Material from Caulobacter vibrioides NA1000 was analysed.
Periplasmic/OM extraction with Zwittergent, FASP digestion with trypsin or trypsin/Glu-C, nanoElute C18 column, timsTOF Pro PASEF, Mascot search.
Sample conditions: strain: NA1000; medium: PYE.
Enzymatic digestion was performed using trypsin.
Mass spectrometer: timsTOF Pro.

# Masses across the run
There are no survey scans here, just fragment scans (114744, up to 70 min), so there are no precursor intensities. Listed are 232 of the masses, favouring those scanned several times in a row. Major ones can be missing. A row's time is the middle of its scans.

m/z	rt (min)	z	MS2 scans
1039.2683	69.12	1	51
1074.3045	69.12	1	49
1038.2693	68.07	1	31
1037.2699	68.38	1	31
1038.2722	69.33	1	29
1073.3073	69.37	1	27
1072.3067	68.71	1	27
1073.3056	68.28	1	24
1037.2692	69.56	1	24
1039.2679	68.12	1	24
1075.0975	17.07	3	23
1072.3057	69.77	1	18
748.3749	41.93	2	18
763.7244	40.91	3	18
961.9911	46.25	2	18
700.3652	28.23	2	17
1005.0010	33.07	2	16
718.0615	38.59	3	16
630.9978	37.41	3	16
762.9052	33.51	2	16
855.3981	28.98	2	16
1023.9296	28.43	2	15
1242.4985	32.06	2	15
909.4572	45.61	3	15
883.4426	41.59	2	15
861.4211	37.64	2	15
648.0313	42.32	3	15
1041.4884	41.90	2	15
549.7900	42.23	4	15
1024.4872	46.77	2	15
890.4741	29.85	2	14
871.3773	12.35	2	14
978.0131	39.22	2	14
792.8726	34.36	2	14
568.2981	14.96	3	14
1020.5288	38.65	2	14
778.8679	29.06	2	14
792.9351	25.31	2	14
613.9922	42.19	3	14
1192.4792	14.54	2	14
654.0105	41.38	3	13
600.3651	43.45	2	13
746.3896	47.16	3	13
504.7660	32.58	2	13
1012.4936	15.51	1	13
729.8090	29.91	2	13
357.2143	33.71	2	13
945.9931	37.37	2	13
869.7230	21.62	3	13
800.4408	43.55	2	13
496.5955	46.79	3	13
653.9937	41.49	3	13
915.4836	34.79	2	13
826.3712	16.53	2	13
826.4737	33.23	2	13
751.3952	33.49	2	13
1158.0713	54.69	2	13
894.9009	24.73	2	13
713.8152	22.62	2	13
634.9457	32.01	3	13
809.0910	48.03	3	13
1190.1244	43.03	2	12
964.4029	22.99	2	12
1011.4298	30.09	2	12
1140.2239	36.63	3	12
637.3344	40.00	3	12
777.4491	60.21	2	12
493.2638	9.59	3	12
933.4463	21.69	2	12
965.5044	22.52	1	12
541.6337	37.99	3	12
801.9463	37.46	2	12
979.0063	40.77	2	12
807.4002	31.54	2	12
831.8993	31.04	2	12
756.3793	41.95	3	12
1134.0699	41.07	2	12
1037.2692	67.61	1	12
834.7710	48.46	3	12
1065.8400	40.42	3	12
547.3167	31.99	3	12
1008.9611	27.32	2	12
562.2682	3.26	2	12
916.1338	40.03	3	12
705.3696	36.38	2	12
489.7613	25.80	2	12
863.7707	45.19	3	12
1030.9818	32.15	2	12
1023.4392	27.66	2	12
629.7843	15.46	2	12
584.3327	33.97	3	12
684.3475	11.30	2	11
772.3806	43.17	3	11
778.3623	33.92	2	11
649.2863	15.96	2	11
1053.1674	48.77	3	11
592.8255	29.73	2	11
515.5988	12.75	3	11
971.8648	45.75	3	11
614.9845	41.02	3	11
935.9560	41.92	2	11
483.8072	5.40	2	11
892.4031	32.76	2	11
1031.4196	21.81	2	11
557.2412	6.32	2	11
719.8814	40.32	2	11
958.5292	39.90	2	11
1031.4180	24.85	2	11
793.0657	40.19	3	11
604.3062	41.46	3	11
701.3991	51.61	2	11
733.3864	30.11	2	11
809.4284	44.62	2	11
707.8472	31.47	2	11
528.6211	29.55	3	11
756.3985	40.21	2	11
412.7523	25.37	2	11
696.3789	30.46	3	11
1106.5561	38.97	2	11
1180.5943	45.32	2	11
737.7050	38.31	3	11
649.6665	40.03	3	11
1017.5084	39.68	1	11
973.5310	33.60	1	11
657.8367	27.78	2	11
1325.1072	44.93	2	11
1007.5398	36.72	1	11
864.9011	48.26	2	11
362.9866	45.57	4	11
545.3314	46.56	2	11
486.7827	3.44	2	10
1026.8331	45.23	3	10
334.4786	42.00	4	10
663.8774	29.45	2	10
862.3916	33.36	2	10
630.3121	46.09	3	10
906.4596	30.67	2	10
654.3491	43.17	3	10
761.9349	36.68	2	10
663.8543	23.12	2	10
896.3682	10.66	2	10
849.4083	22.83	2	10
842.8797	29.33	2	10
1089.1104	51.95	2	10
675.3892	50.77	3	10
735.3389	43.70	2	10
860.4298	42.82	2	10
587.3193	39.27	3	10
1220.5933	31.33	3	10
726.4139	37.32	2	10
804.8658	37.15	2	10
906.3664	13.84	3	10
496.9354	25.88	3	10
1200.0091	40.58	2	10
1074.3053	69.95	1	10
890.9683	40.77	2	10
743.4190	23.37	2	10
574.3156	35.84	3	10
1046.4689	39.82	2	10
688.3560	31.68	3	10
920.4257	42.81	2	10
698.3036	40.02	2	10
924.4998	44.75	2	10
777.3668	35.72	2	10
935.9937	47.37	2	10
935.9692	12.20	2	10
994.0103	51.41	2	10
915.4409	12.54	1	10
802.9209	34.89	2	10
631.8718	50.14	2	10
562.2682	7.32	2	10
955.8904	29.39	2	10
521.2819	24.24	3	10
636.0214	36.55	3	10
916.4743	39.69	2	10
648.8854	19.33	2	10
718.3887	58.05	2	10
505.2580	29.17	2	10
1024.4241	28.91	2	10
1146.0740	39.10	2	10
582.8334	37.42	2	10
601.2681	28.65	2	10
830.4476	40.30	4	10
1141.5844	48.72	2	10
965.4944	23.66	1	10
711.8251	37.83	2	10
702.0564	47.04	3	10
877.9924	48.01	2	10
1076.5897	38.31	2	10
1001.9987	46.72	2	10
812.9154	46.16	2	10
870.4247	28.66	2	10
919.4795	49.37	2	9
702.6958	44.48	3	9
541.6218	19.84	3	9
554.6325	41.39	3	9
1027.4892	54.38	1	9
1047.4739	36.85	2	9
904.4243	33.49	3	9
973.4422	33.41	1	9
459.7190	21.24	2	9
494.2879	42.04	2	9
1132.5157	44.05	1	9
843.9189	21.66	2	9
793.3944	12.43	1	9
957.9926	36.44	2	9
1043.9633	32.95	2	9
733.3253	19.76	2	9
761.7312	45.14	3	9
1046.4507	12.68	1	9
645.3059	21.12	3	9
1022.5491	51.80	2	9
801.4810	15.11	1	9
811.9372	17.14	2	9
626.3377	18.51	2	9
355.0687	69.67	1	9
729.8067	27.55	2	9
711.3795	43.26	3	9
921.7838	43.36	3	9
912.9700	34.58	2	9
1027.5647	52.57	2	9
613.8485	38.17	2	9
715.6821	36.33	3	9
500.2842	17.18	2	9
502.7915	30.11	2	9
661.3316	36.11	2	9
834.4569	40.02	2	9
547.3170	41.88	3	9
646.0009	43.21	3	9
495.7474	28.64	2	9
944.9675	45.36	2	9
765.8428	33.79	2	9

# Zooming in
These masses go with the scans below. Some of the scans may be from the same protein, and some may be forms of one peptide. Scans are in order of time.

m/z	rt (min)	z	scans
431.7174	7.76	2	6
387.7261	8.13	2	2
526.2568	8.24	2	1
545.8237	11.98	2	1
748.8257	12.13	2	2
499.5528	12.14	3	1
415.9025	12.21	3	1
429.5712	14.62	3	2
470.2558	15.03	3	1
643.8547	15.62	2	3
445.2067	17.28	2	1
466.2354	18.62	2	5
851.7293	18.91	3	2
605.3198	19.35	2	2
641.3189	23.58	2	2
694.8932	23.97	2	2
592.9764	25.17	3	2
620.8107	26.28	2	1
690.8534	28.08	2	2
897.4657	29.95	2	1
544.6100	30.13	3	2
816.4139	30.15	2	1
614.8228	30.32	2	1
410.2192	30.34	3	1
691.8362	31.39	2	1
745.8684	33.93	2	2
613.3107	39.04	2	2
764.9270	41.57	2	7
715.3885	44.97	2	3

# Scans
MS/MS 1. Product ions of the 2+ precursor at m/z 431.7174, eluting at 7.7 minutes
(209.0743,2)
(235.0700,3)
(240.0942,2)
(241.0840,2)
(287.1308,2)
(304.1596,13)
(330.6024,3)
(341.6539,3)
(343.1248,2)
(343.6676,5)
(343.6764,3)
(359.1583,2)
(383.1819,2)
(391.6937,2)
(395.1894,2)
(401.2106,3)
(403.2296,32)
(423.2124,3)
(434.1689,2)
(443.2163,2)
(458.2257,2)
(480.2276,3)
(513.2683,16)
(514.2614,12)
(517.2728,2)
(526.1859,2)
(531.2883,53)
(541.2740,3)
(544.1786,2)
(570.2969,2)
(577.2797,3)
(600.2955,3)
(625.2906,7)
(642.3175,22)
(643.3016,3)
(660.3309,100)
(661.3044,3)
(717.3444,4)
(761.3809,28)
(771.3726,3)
Proposed peptide: TTEQVER
Probability: 99%
Protein: Elongation factor P (efp, B8H1A0)
Labelled peaks: y2 (304.1596); int. TEQ (359.1583); y3 (403.2296); int. TEQV (458.2257); y4-NH3 (514.2614); y4 (531.2883); y5-H2O (642.3175); y5-NH3 (643.3016); y5 (660.3309); y6 (761.3809)

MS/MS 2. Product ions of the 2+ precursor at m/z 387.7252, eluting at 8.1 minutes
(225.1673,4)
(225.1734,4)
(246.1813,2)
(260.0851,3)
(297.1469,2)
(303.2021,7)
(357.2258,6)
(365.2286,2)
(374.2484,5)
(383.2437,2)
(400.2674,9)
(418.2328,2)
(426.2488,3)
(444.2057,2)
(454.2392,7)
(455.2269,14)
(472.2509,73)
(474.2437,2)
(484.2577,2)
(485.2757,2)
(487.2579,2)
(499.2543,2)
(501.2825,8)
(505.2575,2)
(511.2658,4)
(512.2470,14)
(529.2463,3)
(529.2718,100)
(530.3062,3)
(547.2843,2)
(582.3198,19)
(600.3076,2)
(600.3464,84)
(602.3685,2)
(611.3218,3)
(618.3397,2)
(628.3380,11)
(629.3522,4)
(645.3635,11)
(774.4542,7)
Proposed peptide: RISDGVK
Probability: 99%
Protein: Elongation factor P (efp, B8H1A0)
Labelled peaks: y2 (246.1813); int. SDG (260.0851); y3 (303.2021); b3 (357.2258); y4 (418.2328); b4-H2O (454.2392); b4-NH3 (455.2269); b4 (472.2509); y5-H2O (487.2579); y5 (505.2575); b5-H2O (511.2658); b5-NH3 (512.2470); b5 (529.2718); y6-H2O (600.3464); b6-NH3 (611.3218); y6 (618.3397); b6 (628.3380)

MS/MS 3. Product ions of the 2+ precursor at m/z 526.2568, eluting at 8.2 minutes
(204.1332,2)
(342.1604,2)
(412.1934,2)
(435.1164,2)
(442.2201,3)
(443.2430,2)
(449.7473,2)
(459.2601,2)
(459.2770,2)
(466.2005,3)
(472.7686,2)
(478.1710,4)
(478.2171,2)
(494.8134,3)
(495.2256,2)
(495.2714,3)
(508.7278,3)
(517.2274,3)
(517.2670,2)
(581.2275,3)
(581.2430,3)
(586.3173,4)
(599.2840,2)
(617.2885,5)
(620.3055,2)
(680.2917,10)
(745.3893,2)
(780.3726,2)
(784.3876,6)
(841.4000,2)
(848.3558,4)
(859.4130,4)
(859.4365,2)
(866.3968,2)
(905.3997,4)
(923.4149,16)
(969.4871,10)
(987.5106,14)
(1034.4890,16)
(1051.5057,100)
Proposed peptide: KGSVVDM(+15.99)DGK
Probability: 99%
Protein: Elongation factor P (efp, B8H1A0)
Labelled peaks: y2 (204.1332); y4 (466.2005); y5-CH4SO (517.2274); y5 (581.2275); b6 (586.3173); y6 (680.2917); b8-CH4SO (784.3876); b9-CH4SO (841.4000); y9-CH4SO (859.4130); y8 (866.3968); b9 (905.3997); y9 (923.4149); p (1051.5057)

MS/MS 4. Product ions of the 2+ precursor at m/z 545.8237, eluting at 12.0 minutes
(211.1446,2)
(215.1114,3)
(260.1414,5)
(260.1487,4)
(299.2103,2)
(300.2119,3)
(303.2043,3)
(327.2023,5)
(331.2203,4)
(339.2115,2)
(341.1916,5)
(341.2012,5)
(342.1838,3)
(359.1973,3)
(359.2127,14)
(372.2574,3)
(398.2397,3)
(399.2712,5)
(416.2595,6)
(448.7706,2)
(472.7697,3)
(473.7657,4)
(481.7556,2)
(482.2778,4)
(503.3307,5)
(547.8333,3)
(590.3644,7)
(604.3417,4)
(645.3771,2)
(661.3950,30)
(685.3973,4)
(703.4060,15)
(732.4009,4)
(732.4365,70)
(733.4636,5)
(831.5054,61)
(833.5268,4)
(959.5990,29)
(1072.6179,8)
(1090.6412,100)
Proposed peptide: MKVAASSLRK
Probability: 99%
Protein: Elongation factor P (efp, B8H1A0)
Labelled peaks: b2 (260.1414); int. KVA (299.2103); a3 (331.2203); b3-H2O (341.2012); b3-NH3 (342.1838); b3 (359.2127); y3-NH3 (399.2712); y8++ (416.2595); b9++ (472.7697); y4 (503.3307); y5 (590.3644); y6 (661.3950); y7 (732.4365); y8 (831.5054); y9 (959.5990); p (1090.6412)

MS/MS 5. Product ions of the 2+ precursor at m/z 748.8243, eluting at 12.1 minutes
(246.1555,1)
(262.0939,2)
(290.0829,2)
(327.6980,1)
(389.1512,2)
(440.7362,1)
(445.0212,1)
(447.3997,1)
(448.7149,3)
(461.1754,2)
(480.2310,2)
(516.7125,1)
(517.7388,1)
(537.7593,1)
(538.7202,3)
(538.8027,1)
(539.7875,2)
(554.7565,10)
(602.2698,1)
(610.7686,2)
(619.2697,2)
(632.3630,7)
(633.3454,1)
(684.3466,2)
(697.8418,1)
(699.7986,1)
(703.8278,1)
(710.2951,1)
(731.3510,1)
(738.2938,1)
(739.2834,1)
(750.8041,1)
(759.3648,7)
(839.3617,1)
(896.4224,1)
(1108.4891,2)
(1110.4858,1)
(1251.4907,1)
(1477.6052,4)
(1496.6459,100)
Proposed peptide: VC(+57.02)EPDHPDAETAR
Probability: 90%
Protein: Ribosomal large subunit pseudouridine synthase C (CCNA_01343, A0A0H3C7P0)
Labelled peaks: y2 (246.1555); b3 (389.1512); y8++ (448.7149); y10++ (554.7565); y11-NH3++ (610.7686); y11++ (619.2697); a6 (710.2951); b6 (738.2938); y7 (759.3648); y8 (896.4224); y10 (1108.4891); b11 (1251.4907); p (1496.6459)

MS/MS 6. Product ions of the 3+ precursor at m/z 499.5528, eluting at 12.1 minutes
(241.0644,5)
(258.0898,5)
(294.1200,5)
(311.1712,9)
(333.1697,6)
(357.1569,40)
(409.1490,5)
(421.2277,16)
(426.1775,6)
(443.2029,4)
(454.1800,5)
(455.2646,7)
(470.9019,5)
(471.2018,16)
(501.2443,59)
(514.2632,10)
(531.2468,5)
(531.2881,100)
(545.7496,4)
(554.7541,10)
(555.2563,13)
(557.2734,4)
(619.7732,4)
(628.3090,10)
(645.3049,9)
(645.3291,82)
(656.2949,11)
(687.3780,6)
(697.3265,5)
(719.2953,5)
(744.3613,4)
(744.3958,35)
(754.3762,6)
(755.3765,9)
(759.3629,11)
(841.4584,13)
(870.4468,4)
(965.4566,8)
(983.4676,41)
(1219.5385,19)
Proposed peptide: VC(+57.02)EPDHPDAETAR
Probability: 60%
Other contenders: other, probability 40%
Protein: Ribosomal large subunit pseudouridine synthase C (CCNA_01343, A0A0H3C7P0), if the peptide is right
Labelled peaks: y10-H2O++ (545.7496); y10++ (554.7541); y10++ isotope (555.2563); y7 (759.3629); y11-H2O (1219.5385)

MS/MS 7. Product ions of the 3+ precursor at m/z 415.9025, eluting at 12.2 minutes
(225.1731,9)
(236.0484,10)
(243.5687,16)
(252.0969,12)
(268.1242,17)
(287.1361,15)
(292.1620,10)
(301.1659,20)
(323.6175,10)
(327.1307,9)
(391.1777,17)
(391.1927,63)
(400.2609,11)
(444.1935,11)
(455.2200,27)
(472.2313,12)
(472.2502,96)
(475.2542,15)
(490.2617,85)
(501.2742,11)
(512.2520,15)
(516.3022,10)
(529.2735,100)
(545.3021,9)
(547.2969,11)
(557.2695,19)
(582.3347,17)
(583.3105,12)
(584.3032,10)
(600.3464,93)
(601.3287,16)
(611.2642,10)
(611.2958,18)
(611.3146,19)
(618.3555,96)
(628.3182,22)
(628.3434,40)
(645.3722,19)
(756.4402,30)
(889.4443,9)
Relative to scan 2, this peptide measures about 471.25 Da heavier. The peaks in common include scan 2's b4, b5 and b6.
Proposed peptide: RISDGVKVSER
Probability: 99%
Protein: Elongation factor P (efp, B8H1A0)
Labelled peaks: y2-NH3 (287.1361); y5-NH3++ (301.1659); y3 (391.1927); b4-NH3 (455.2200); b4 (472.2502); y4 (490.2617); a5 (501.2742); b5-NH3 (512.2520); b5 (529.2735); y10++ (545.3021); y5-H2O (600.3464); y5-NH3 (601.3287); b6-NH3 (611.3146); y5 (618.3555); b6 (628.3434); b7 (756.4402)

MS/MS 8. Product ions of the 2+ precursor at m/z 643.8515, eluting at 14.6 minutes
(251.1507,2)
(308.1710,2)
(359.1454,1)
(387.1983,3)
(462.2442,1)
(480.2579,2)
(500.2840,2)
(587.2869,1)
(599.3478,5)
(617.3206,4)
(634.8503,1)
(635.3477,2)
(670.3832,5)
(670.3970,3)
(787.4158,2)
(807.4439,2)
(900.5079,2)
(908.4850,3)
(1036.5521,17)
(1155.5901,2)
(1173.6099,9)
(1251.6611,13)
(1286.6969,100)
Proposed peptide: LHGATHAVIPDR
Probability: 99%
Protein: UDP-N-acetylglucosamine 1-carboxyvinyltransferase (murA, B8GZB1)
Labelled peaks: b2 (251.1507); b3 (308.1710); y3 (387.1983); b5-H2O (462.2442); b5 (480.2579); y4 (500.2840); y5 (599.3478); b6 (617.3206); p-H2O++ (634.8503); p-NH3++ (635.3477); y6 (670.3832); b8 (787.4158); y7 (807.4439); b9 (900.5079); y8 (908.4850); y10 (1036.5521); y11-H2O (1155.5901); y11 (1173.6099); p (1286.6969)

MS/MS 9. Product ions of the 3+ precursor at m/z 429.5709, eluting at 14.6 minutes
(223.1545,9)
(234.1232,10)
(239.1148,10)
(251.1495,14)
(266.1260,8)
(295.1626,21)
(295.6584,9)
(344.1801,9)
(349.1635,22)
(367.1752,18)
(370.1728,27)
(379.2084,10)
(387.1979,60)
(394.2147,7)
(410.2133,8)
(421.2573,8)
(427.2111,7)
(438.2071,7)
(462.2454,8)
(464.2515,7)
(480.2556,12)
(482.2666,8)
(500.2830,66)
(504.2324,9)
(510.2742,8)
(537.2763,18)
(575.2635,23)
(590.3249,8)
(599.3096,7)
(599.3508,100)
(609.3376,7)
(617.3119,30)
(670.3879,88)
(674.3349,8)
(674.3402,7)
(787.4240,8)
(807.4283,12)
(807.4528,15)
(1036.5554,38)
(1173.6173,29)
The same neutral mass as scan 8, in a different charge state and at about the same time. Recurring here: that scan's b8, y3, y4, y5, y6, y7, y10 and y11.
Proposed peptide: LHGATHAVIPDR
Probability: 99%
Protein: UDP-N-acetylglucosamine 1-carboxyvinyltransferase (murA, B8GZB1)
Labelled peaks: a2 (223.1545); int. TH (239.1148); b2 (251.1495); int. HGA (266.1260); int. HGAT (367.1752); y3-NH3 (370.1728); b4 (379.2084); y3 (387.1979); b8++ (394.2147); int. HAVI (421.2573); b5-H2O (462.2454); b5 (480.2556); y4-H2O (482.2666); y4 (500.2830); y10-NH3++ (510.2742); b6-H2O (599.3096); y5 (599.3508); b6 (617.3119); y6 (670.3879); b8 (787.4240); y7 (807.4528); y10 (1036.5554); y11 (1173.6173)

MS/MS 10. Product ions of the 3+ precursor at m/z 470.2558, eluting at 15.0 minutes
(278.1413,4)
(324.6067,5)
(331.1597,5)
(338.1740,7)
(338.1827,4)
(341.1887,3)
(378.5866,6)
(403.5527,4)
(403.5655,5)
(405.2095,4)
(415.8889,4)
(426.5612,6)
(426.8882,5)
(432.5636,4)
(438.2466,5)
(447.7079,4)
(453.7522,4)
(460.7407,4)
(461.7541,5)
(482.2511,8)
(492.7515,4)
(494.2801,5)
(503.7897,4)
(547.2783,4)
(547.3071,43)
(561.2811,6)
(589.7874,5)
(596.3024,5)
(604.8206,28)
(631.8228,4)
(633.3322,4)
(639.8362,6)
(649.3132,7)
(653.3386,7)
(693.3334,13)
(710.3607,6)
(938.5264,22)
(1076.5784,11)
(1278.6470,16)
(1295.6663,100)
Proposed peptide: ISDGVKVSERYR
Probability: 99%
Protein: Elongation factor P (efp, B8H1A0)
Labelled peaks: y2 (338.1827); y10+++ (403.5527); y6++ (405.2095); y11+++ (432.5636); y3 (494.2801); y9++ (547.3071); y10-NH3++ (596.3024); y10++ (604.8206); y11-NH3++ (639.8362); y5-NH3 (693.3334); y5 (710.3607); y9-NH3 (1076.5784); y11-NH3 (1278.6470); y11 (1295.6663)

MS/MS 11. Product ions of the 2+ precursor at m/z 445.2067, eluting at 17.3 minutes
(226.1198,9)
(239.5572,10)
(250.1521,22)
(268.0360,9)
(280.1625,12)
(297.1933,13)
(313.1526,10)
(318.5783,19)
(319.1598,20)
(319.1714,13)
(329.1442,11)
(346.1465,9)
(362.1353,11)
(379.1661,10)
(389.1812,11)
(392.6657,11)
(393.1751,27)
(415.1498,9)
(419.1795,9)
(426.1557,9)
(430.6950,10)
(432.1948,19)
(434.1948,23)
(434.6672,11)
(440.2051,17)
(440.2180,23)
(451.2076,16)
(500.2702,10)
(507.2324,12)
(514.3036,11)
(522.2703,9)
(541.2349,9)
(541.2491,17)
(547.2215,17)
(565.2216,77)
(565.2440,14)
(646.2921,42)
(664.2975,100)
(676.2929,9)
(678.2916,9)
Proposed peptide: GS(-18.01)VVDMDGK
Probability: 40%
Other contenders: GSVVDMD(-18.01)GK, probability 25%; GSVVD(-18.01)MDGK, probability 20%; other, probability 15%
Same sequence; the site is what is uncertain.
Protein: Elongation factor P (efp, B8H1A0)
Labelled peaks (top candidate): b3 (226.1198); y3 (319.1598); y4-H2O (432.1948); b5 (440.2180); y5-H2O (547.2215); y5 (565.2216); y6-H2O (646.2921); y6 (664.2975)

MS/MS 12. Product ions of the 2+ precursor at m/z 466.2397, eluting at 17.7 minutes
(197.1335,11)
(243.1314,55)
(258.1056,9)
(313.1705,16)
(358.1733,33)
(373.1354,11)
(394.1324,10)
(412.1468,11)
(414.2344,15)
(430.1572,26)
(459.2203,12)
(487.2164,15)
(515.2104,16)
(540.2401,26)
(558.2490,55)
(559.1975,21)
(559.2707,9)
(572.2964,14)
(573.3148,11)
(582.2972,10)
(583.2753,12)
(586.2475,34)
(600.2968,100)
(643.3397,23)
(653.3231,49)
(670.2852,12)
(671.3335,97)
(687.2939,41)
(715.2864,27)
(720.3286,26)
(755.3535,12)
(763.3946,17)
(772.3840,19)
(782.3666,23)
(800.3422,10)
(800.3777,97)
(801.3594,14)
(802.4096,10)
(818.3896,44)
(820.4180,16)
Proposed peptide: IKGDGEAEL
Probability: 99%
Protein: UDP-N-acetylglucosamine 1-carboxyvinyltransferase (murA, B8GZB1)
Labelled peaks: y2-H2O (243.1314); int. KGDG (358.1733); int. DGEA (373.1354); b4 (414.2344); b6-NH3 (583.2753); b6 (600.2968); a7 (643.3397); b7-H2O (653.3231); b7 (671.3335); a8 (772.3840); b8-H2O (782.3666); b8 (800.3777); y8-NH3 (801.3594); y8 (818.3896)

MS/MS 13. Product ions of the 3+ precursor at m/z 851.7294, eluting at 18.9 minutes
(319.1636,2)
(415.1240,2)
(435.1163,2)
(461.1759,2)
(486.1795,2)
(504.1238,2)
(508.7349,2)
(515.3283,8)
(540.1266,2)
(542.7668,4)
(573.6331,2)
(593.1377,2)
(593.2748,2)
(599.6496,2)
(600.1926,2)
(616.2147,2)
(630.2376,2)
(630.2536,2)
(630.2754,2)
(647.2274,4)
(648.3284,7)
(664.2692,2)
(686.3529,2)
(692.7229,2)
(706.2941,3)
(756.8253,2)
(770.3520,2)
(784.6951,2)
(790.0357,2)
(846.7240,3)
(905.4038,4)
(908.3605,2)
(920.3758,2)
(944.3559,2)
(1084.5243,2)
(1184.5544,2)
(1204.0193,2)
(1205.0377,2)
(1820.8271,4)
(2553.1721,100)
Proposed peptide: SVEQSC(+57.02)RPGEEPLC(+57.02)AHSNAPTVK
Probability: 60%
Other contenders: other, probability 40%
Protein: DUF2975 domain-containing protein (CCNA_03380, A0A0H3CBG0), if the peptide is right
Labelled peaks: y5 (515.3283); y10++ (542.7668); b11++ (630.2754); y10 (1084.5243)

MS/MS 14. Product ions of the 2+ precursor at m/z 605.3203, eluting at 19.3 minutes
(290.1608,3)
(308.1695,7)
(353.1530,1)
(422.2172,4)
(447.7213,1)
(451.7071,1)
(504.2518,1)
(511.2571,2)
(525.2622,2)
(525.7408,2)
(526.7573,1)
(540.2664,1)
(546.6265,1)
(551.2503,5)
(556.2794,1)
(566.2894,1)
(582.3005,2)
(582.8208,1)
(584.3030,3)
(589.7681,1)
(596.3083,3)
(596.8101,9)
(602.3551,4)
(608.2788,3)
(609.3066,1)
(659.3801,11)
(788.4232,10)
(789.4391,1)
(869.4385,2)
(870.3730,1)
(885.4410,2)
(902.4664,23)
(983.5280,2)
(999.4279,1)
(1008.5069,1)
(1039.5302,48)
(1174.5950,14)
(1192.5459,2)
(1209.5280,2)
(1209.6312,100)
Proposed peptide: GLHNEGSNLLR
Probability: 99%
Protein: UPF0262 protein CCNA_02430 (CCNA_02430, B8GZA6)
Labelled peaks: b3-H2O (290.1608); b3 (308.1695); b4 (422.2172); y9-H2O++ (511.2571); b5 (551.2503); p-H2O++ (596.3083); p-NH3++ (596.8101); y5 (602.3551); b6 (608.2788); y6 (659.3801); y7 (788.4232); y8-NH3 (885.4410); y8 (902.4664); y9 (1039.5302); p (1209.6312)

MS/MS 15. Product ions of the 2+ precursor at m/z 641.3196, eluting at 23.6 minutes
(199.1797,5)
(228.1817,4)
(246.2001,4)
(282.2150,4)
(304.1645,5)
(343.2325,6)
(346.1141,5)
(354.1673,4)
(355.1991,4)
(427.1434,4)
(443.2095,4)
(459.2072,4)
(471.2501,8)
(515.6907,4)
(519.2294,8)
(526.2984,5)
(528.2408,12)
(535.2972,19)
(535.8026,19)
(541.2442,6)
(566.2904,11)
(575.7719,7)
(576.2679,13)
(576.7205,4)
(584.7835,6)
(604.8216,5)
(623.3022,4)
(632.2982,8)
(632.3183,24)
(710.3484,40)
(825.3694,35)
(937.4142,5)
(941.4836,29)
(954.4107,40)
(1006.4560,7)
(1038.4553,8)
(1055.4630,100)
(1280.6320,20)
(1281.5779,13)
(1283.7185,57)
Proposed peptide: ILTEDGSYVER
Probability: 99%
Protein: Elongation factor P (efp, B8H1A0)
Labelled peaks: a2 (199.1797); y2 (304.1645); int. LTED (459.2072); y9-H2O++ (519.2294); y9++ (528.2408); y4 (566.2904); y10-H2O++ (575.7719); y10-NH3++ (576.2679); y10++ (584.7835); p-H2O++ (632.3183); y6 (710.3484); y7 (825.3694); y8 (954.4107); y9-NH3 (1038.4553); y9 (1055.4630)

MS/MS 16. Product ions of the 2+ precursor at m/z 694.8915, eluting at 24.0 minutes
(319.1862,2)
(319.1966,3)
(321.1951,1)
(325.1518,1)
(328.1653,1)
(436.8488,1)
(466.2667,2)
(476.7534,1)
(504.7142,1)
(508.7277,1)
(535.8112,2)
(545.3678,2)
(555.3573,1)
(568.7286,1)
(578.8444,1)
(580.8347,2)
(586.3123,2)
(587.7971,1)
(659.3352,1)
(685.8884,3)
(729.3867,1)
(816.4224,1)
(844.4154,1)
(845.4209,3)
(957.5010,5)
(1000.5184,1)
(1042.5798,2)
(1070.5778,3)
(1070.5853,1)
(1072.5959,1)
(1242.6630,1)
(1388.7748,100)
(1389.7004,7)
Proposed peptide: LDRDTSGVILTAK
Probability: 90%
Protein: Ribosomal large subunit pseudouridine synthase C (CCNA_01343, A0A0H3C7P0)
Labelled peaks: y3 (319.1966); y5 (545.3678); y11++ (580.8347); b11++ (586.3123); p-H2O++ (685.8884); a8 (816.4224); b8 (844.4154); b9 (957.5010); b10 (1070.5853); b12 (1242.6630); p (1388.7748)

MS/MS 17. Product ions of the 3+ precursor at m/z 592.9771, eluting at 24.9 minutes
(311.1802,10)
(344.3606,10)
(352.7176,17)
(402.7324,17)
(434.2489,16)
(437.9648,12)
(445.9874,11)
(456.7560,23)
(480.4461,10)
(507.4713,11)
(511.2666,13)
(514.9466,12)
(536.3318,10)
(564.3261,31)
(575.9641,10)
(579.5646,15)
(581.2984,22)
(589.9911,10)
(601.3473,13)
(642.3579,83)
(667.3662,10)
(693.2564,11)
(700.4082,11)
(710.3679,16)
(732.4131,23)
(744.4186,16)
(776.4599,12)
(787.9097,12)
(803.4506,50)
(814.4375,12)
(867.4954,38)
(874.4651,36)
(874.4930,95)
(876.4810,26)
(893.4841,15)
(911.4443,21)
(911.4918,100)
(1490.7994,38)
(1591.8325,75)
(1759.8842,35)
Proposed peptide: unknown

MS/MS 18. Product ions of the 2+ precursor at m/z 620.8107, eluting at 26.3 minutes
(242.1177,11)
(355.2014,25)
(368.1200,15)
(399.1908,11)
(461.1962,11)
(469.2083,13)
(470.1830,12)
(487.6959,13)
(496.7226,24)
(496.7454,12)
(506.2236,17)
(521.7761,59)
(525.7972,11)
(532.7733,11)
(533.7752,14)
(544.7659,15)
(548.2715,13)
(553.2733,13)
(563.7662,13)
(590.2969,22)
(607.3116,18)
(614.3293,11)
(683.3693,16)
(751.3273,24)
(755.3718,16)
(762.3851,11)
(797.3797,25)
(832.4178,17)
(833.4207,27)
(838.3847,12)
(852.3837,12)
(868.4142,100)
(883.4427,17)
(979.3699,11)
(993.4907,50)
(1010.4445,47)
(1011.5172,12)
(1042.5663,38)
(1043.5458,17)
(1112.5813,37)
Proposed peptide: ASTIADDHAQIV
Probability: 90%
Protein: DUF2975 domain-containing protein (CCNA_03380, A0A0H3CBG0)
Labelled peaks: b3-H2O (242.1177); b4-H2O (355.2014); int. DDH (368.1200); y7++ (399.1908); b10-H2O++ (496.7226); y10-H2O++ (532.7733); b11-H2O++ (553.2733); y7 (797.3797); y8 (868.4142); b10 (1010.4445)

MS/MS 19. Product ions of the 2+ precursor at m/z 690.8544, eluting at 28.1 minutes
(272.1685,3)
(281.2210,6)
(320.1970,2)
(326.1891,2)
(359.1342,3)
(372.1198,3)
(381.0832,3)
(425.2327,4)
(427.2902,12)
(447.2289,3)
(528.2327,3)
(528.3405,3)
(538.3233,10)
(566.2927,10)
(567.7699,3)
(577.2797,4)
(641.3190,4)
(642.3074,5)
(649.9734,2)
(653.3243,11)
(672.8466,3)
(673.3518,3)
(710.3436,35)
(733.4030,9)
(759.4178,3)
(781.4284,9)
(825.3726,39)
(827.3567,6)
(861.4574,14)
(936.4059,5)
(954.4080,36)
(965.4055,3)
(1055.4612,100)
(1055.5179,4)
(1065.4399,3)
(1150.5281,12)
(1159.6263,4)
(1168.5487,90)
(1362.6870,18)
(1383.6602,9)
Against scan 15, the neutral mass is about 99.07 Da heavier. Shared peaks include scan 15's y4, y6, y7, y8, y9 and y9++.
Proposed peptide: VILTEDGSYVER
Probability: 99%
Protein: Elongation factor P (efp, B8H1A0)
Labelled peaks: b4 (427.2902); y9++ (528.2327); b5-H2O (538.3233); y4 (566.2927); y11++ (641.3190); y5 (653.3243); y6 (710.3436); y7 (825.3726); y8-H2O (936.4059); y8 (954.4080); y9 (1055.4612); y10-H2O (1150.5281); y10 (1168.5487)

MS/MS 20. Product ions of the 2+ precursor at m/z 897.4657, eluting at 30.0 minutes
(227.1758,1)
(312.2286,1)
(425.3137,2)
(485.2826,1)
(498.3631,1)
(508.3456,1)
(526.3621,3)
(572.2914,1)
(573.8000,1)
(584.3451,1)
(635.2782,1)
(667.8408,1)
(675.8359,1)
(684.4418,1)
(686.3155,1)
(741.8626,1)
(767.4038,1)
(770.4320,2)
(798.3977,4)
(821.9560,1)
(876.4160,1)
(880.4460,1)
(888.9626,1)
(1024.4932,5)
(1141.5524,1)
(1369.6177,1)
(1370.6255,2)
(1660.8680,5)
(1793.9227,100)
Proposed peptide: VVILTEDGSYVERAKD
Probability: 90%
Protein: Elongation factor P (efp, B8H1A0)
Labelled peaks: b3 (312.2286); b4 (425.3137); int. ERAK (485.2826); a5 (498.3631); b5-H2O (508.3456); b5 (526.3621); y13++ (741.8626); b7 (770.4320); y14++ (798.3977); b15-H2O++ (821.9560); y7 (880.4460); p-NH3++ (888.9626); y9 (1024.4932); y12 (1369.6177); y12 isotope (1370.6255); b15 (1660.8680); p (1793.9227)

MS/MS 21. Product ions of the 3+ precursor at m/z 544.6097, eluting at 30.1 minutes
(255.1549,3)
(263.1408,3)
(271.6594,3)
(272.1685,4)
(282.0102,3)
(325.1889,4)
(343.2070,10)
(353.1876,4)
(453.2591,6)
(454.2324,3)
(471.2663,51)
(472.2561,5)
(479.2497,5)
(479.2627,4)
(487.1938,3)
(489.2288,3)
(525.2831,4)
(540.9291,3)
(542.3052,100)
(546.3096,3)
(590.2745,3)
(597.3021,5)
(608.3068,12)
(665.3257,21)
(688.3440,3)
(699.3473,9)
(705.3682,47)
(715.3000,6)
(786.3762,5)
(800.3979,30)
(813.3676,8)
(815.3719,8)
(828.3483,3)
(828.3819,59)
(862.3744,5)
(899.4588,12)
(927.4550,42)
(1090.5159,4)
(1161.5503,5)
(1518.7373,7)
Proposed peptide: IDLHEGYVYAQAPR
Probability: 99%
Protein: UDP-N-acetylglucosamine 1-carboxyvinyltransferase (murA, B8GZB1)
Labelled peaks: y5-NH3++ (263.1408); y5++ (271.6594); y2 (272.1685); y3 (343.2070); y6++ (353.1876); y4-H2O (453.2591); y4-NH3 (454.2324); y4 (471.2663); b4 (479.2627); int. HEGY (487.1938); y5-NH3 (525.2831); y5 (542.3052); b5 (608.3068); b6 (665.3257); y6-NH3 (688.3440); y6 (705.3682); a7 (800.3979); b7 (828.3819); a8 (899.4588); b8 (927.4550); b9 (1090.5159); b10 (1161.5503); y13 (1518.7373)

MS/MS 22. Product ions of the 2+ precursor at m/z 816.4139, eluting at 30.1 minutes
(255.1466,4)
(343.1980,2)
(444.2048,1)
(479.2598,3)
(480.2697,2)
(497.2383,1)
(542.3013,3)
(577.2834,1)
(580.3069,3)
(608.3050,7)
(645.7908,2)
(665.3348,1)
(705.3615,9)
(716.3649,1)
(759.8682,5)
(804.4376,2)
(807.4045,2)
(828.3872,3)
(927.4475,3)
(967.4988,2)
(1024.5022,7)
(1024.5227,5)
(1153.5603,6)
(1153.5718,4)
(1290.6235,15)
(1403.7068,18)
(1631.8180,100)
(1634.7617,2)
The same neutral mass as scan 21, in a different charge state and at about the same time. Shared peaks include scan 21's b4, b5, b6, b7, b8, y5 and y6.
Proposed peptide: IDLHEGYVYAQAPR
Probability: 99%
Protein: UDP-N-acetylglucosamine 1-carboxyvinyltransferase (murA, B8GZB1)
Labelled peaks: y2-NH3 (255.1466); b4 (479.2598); int. YVYA (497.2383); y5 (542.3013); y10++ (577.2834); a5 (580.3069); b5 (608.3050); b6 (665.3348); y6 (705.3615); y13++ (759.8682); y7 (804.4376); p-H2O++ (807.4045); b7 (828.3872); b8 (927.4475); y8 (967.4988); y9 (1024.5227); y10 (1153.5603); y11 (1290.6235); y12 (1403.7068); p (1631.8180)

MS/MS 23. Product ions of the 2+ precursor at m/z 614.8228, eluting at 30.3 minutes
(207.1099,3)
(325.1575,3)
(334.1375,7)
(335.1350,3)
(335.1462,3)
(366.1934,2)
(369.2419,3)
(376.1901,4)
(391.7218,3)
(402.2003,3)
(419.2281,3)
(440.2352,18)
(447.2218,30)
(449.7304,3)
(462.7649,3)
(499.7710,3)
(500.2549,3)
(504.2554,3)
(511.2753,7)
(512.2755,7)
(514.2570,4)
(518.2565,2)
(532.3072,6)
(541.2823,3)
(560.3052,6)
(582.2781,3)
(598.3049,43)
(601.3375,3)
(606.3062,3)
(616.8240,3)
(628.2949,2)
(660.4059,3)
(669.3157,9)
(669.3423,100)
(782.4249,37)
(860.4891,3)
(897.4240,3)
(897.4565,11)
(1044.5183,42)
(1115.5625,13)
Proposed peptide: LAFDIASAGHAR
Probability: 99%
Protein: UPF0262 protein CCNA_02430 (CCNA_02430, B8GZA6)
Labelled peaks: int. AFD (334.1375); y3-NH3 (366.1934); y8++ (391.7218); a4 (419.2281); y4 (440.2352); b4 (447.2218); y5 (511.2753); y10-NH3++ (514.2570); b5 (560.3052); y6 (598.3049); p-NH3++ (606.3062); y7 (669.3423); y8 (782.4249); y9 (897.4565); y10 (1044.5183); y11 (1115.5625)

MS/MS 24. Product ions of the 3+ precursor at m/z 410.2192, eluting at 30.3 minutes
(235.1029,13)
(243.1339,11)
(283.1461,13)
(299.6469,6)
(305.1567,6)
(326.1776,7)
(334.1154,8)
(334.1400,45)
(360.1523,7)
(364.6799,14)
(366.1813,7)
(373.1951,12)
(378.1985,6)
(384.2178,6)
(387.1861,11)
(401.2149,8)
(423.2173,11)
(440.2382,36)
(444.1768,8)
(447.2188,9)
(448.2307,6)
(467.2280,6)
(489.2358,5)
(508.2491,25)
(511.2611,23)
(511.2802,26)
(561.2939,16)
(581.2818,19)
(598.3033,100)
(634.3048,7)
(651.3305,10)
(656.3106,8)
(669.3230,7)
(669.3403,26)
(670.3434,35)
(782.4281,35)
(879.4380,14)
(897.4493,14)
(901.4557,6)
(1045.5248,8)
The same neutral mass as scan 23, at another charge and at about the same time. The peaks in common include scan 23's b4, y4, y5, y6, y7, y8 and y9.
Proposed peptide: LAFDIASAGHAR
Probability: 99%
Protein: UPF0262 protein CCNA_02430 (CCNA_02430, B8GZA6)
Labelled peaks: int. AFD (334.1400); y3-NH3 (366.1813); int. DIAS (387.1861); y4-NH3 (423.2173); y4 (440.2382); b4 (447.2188); y5 (511.2802); y6-NH3 (581.2818); y6 (598.3033); y7-H2O (651.3305); y7 (669.3403); y8 (782.4281); y9-H2O (879.4380); y9 (897.4493)

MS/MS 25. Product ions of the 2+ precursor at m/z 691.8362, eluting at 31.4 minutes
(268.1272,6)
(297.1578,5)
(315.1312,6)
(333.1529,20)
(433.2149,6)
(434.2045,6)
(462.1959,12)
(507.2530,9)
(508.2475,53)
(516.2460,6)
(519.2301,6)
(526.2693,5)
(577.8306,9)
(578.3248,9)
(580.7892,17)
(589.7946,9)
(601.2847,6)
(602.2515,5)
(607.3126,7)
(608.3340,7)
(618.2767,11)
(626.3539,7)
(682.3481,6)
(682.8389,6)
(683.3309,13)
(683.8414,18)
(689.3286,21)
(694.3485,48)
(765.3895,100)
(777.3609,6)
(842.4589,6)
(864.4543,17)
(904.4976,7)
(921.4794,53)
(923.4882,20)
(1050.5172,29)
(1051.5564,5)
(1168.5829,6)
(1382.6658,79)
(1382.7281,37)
Proposed peptide: FGQEGVASVGFER
Probability: 99%
Protein: DUF2975 domain-containing protein (CCNA_03380, A0A0H3CBG0)
Labelled peaks: int. GQE (315.1312); b3 (333.1529); y3-H2O (433.2149); y3-NH3 (434.2045); b4 (462.1959); y4 (508.2475); b5 (519.2301); y11-H2O++ (580.7892); y11++ (589.7946); y5 (607.3126); b6 (618.2767); p-H2O++ (682.8389); p-NH3++ (683.3309); b7 (689.3286); y6 (694.3485); y7 (765.3895); y8 (864.4543); y9 (921.4794); y10 (1050.5172); p (1382.6658)

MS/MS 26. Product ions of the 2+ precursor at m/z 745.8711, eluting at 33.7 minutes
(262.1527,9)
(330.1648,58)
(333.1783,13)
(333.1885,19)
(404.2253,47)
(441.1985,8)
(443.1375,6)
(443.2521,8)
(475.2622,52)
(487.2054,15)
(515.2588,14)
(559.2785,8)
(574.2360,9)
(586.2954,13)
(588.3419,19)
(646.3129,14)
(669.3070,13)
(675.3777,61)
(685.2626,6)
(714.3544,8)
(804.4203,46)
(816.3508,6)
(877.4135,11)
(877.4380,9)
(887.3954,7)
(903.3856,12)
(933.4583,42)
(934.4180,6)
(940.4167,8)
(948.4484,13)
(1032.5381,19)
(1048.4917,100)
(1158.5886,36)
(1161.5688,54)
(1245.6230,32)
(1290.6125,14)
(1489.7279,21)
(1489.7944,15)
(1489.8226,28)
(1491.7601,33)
Proposed peptide: SIEIDEESLAAASR
Probability: 99%
Protein: UPF0262 protein CCNA_02430 (CCNA_02430, B8GZA6)
Labelled peaks: y2 (262.1527); b3 (330.1648); y3 (333.1885); y4 (404.2253); b4 (443.2521); y5 (475.2622); int. EIDE (487.2054); y6 (588.3419); b6-H2O (669.3070); y7 (675.3777); y8 (804.4203); b7 (816.3508); b8 (903.3856); y9 (933.4583); y10 (1048.4917); y11 (1161.5688); y12 (1290.6125)
Further peaks fit a co-eluting peptide: FVSPIAYQAPQDR/2 at m/z 746.38, with y4 (515.2588); y5 (586.2954); y6 (714.3544); y7 (877.4135); y8 (948.4484); y10 (1158.5886); y11 (1245.6230)

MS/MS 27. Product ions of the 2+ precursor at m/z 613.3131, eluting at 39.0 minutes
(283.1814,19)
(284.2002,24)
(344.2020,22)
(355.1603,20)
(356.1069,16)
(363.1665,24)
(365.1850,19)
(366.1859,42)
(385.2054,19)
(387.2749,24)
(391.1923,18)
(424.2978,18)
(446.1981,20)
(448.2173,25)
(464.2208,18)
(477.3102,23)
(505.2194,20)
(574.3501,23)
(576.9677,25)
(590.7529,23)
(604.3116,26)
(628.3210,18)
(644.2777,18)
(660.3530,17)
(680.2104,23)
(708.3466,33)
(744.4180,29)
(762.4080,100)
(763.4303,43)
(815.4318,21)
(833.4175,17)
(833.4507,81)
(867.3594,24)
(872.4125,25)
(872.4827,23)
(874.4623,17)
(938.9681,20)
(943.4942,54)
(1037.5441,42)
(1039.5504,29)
Proposed peptide: TSGFAPYDLVR
Probability: 75%
Other contenders: other, probability 25%
Protein: UDP-N-acetylglucosamine 1-carboxyvinyltransferase (murA, B8GZB1), if the peptide is right
Labelled peaks: int. SGFA (363.1665); y3 (387.2749); b5-H2O (446.1981); b5 (464.2208); p-H2O++ (604.3116); y6-H2O (744.4180); y6 (762.4080); y7-H2O (815.4318); y7 (833.4507); y9 (1037.5441)

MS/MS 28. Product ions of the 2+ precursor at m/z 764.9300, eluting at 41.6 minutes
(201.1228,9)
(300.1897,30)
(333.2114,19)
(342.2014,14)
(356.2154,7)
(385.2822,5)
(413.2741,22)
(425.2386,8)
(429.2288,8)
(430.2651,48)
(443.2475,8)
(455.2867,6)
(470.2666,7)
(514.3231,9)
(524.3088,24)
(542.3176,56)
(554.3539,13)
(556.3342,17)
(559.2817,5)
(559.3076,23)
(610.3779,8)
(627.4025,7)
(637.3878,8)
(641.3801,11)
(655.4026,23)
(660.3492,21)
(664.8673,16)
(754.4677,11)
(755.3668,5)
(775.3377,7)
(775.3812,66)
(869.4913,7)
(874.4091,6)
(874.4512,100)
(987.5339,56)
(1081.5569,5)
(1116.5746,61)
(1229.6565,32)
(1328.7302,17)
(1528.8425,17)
Proposed peptide: TVVLEIVDTEPSVK
Probability: 99%
Protein: Elongation factor P (efp, B8H1A0)
Labelled peaks: b2 (201.1228); b3 (300.1897); y3 (333.2114); int. VLE (342.2014); int. LEI (356.2154); a4 (385.2822); b4 (413.2741); y4 (430.2651); int. VLEI (455.2867); a5 (514.3231); b5-H2O (524.3088); b5 (542.3176); y5 (559.3076); a6 (627.4025); b6-H2O (637.3878); b6 (655.4026); y6 (660.3492); y12++ (664.8673); b7 (754.4677); y7 (775.3812); b8 (869.4913); y8 (874.4512); y9 (987.5339); y10 (1116.5746); y11 (1229.6565); y12 (1328.7302); p (1528.8425)

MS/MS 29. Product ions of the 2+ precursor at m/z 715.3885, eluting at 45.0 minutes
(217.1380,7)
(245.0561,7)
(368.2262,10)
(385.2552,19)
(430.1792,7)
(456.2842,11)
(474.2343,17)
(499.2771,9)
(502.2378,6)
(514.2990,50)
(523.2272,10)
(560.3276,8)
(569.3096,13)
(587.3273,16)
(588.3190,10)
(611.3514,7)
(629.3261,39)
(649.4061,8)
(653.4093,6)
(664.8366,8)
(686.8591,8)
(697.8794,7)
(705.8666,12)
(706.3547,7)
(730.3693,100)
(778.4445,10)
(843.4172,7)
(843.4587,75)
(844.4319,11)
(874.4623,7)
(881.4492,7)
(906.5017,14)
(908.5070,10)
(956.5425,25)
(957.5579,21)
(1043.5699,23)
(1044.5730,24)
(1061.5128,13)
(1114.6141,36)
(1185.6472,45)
Proposed peptide: LMAASLLTDEPLR
Probability: 99%
Protein: UDP-N-acetylglucosamine 1-carboxyvinyltransferase (murA, B8GZB1)
Labelled peaks: a2 (217.1380); y3-NH3 (368.2262); y3 (385.2552); b5 (474.2343); y4 (514.2990); b6-H2O (569.3096); b6 (587.3273); y5 (629.3261); y6 (730.3693); y7 (843.4587); y8 (956.5425); y9 (1043.5699); y9 isotope (1044.5730); y10 (1114.6141); y11 (1185.6472)
Further peaks fit a co-eluting peptide: GFGNFQELYVVR/2 at m/z 714.87, with b5 (523.2272); y5 (649.4061); y6 (778.4445); y7 (906.5017)

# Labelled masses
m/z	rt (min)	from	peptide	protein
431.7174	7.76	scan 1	TTEQVER	efp
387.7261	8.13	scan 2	RISDGVK	efp
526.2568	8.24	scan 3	KGSVVDM(+15.99)DGK	efp
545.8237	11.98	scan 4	MKVAASSLRK	efp
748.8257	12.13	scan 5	VC(+57.02)EPDHPDAETAR	Ribosomal large subunit pseudouridine synthase C (A0A0H3C7P0)
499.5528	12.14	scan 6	VC(+57.02)EPDHPDAETAR (uncertain)	Ribosomal large subunit pseudouridine synthase C (A0A0H3C7P0), if the peptide is right
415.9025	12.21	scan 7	RISDGVKVSER	efp
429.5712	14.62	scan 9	LHGATHAVIPDR	murA
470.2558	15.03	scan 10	ISDGVKVSERYR	efp
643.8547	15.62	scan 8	LHGATHAVIPDR	murA
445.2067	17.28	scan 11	GS(-18.01)VVDMDGK (site uncertain)	efp
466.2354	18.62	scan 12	IKGDGEAEL	murA
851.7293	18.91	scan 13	SVEQSC(+57.02)RPGEEPLC(+57.02)AHSNAPTVK (uncertain)	DUF2975 domain-containing protein (A0A0H3CBG0), if the peptide is right
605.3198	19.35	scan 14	GLHNEGSNLLR	CCNA_02430
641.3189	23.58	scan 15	ILTEDGSYVER	efp
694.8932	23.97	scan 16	LDRDTSGVILTAK	Ribosomal large subunit pseudouridine synthase C (A0A0H3C7P0)
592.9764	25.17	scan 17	no label	-
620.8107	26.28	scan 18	ASTIADDHAQIV	DUF2975 domain-containing protein (A0A0H3CBG0)
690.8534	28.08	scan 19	VILTEDGSYVER	efp
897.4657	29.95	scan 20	VVILTEDGSYVERAKD	efp
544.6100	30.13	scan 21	IDLHEGYVYAQAPR	murA
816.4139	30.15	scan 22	IDLHEGYVYAQAPR	murA
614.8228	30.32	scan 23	LAFDIASAGHAR	CCNA_02430
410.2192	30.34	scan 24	LAFDIASAGHAR	CCNA_02430
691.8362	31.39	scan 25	FGQEGVASVGFER	DUF2975 domain-containing protein (A0A0H3CBG0)
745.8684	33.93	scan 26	SIEIDEESLAAASR	CCNA_02430
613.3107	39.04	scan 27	TSGFAPYDLVR (uncertain)	murA, if the peptide is right
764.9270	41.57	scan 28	TVVLEIVDTEPSVK	efp
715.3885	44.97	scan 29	LMAASLLTDEPLR	murA

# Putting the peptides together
- Scans 1, 2, 3, 4, 7, 10, 11, 15, 19, 20 and 28: 11 peptides of Elongation factor P (efp, B8H1A0). These scans cover residues 1-19, 44-63, 129-142 and 173-188 of its 188 residues.
- Scans 5 and 16: 2 peptides of Ribosomal large subunit pseudouridine synthase C (CCNA_01343, A0A0H3C7P0). These scans cover residues 85-97 and 150-162 of its 270 residues. Scan 6 may belong here too.
- Scans 8, 9, 12, 21, 22 and 29: 4 peptides of UDP-N-acetylglucosamine 1-carboxyvinyltransferase (murA, B8GZB1). These scans cover residues 28-40, 141-154, 226-237 and 421-429 of its 429 residues. Scan 27 may belong here too.
- Scans 14, 23, 24 and 26: 3 peptides of UPF0262 protein CCNA_02430 (CCNA_02430, B8GZA6). These scans cover residues 13-26, 66-77 and 121-131 of its 159 residues.
- Scans 18 and 25: 2 peptides of DUF2975 domain-containing protein (CCNA_03380, A0A0H3CBG0). These scans cover residues 55-67 and 212-223 of its 223 residues. Scan 13 may belong here too.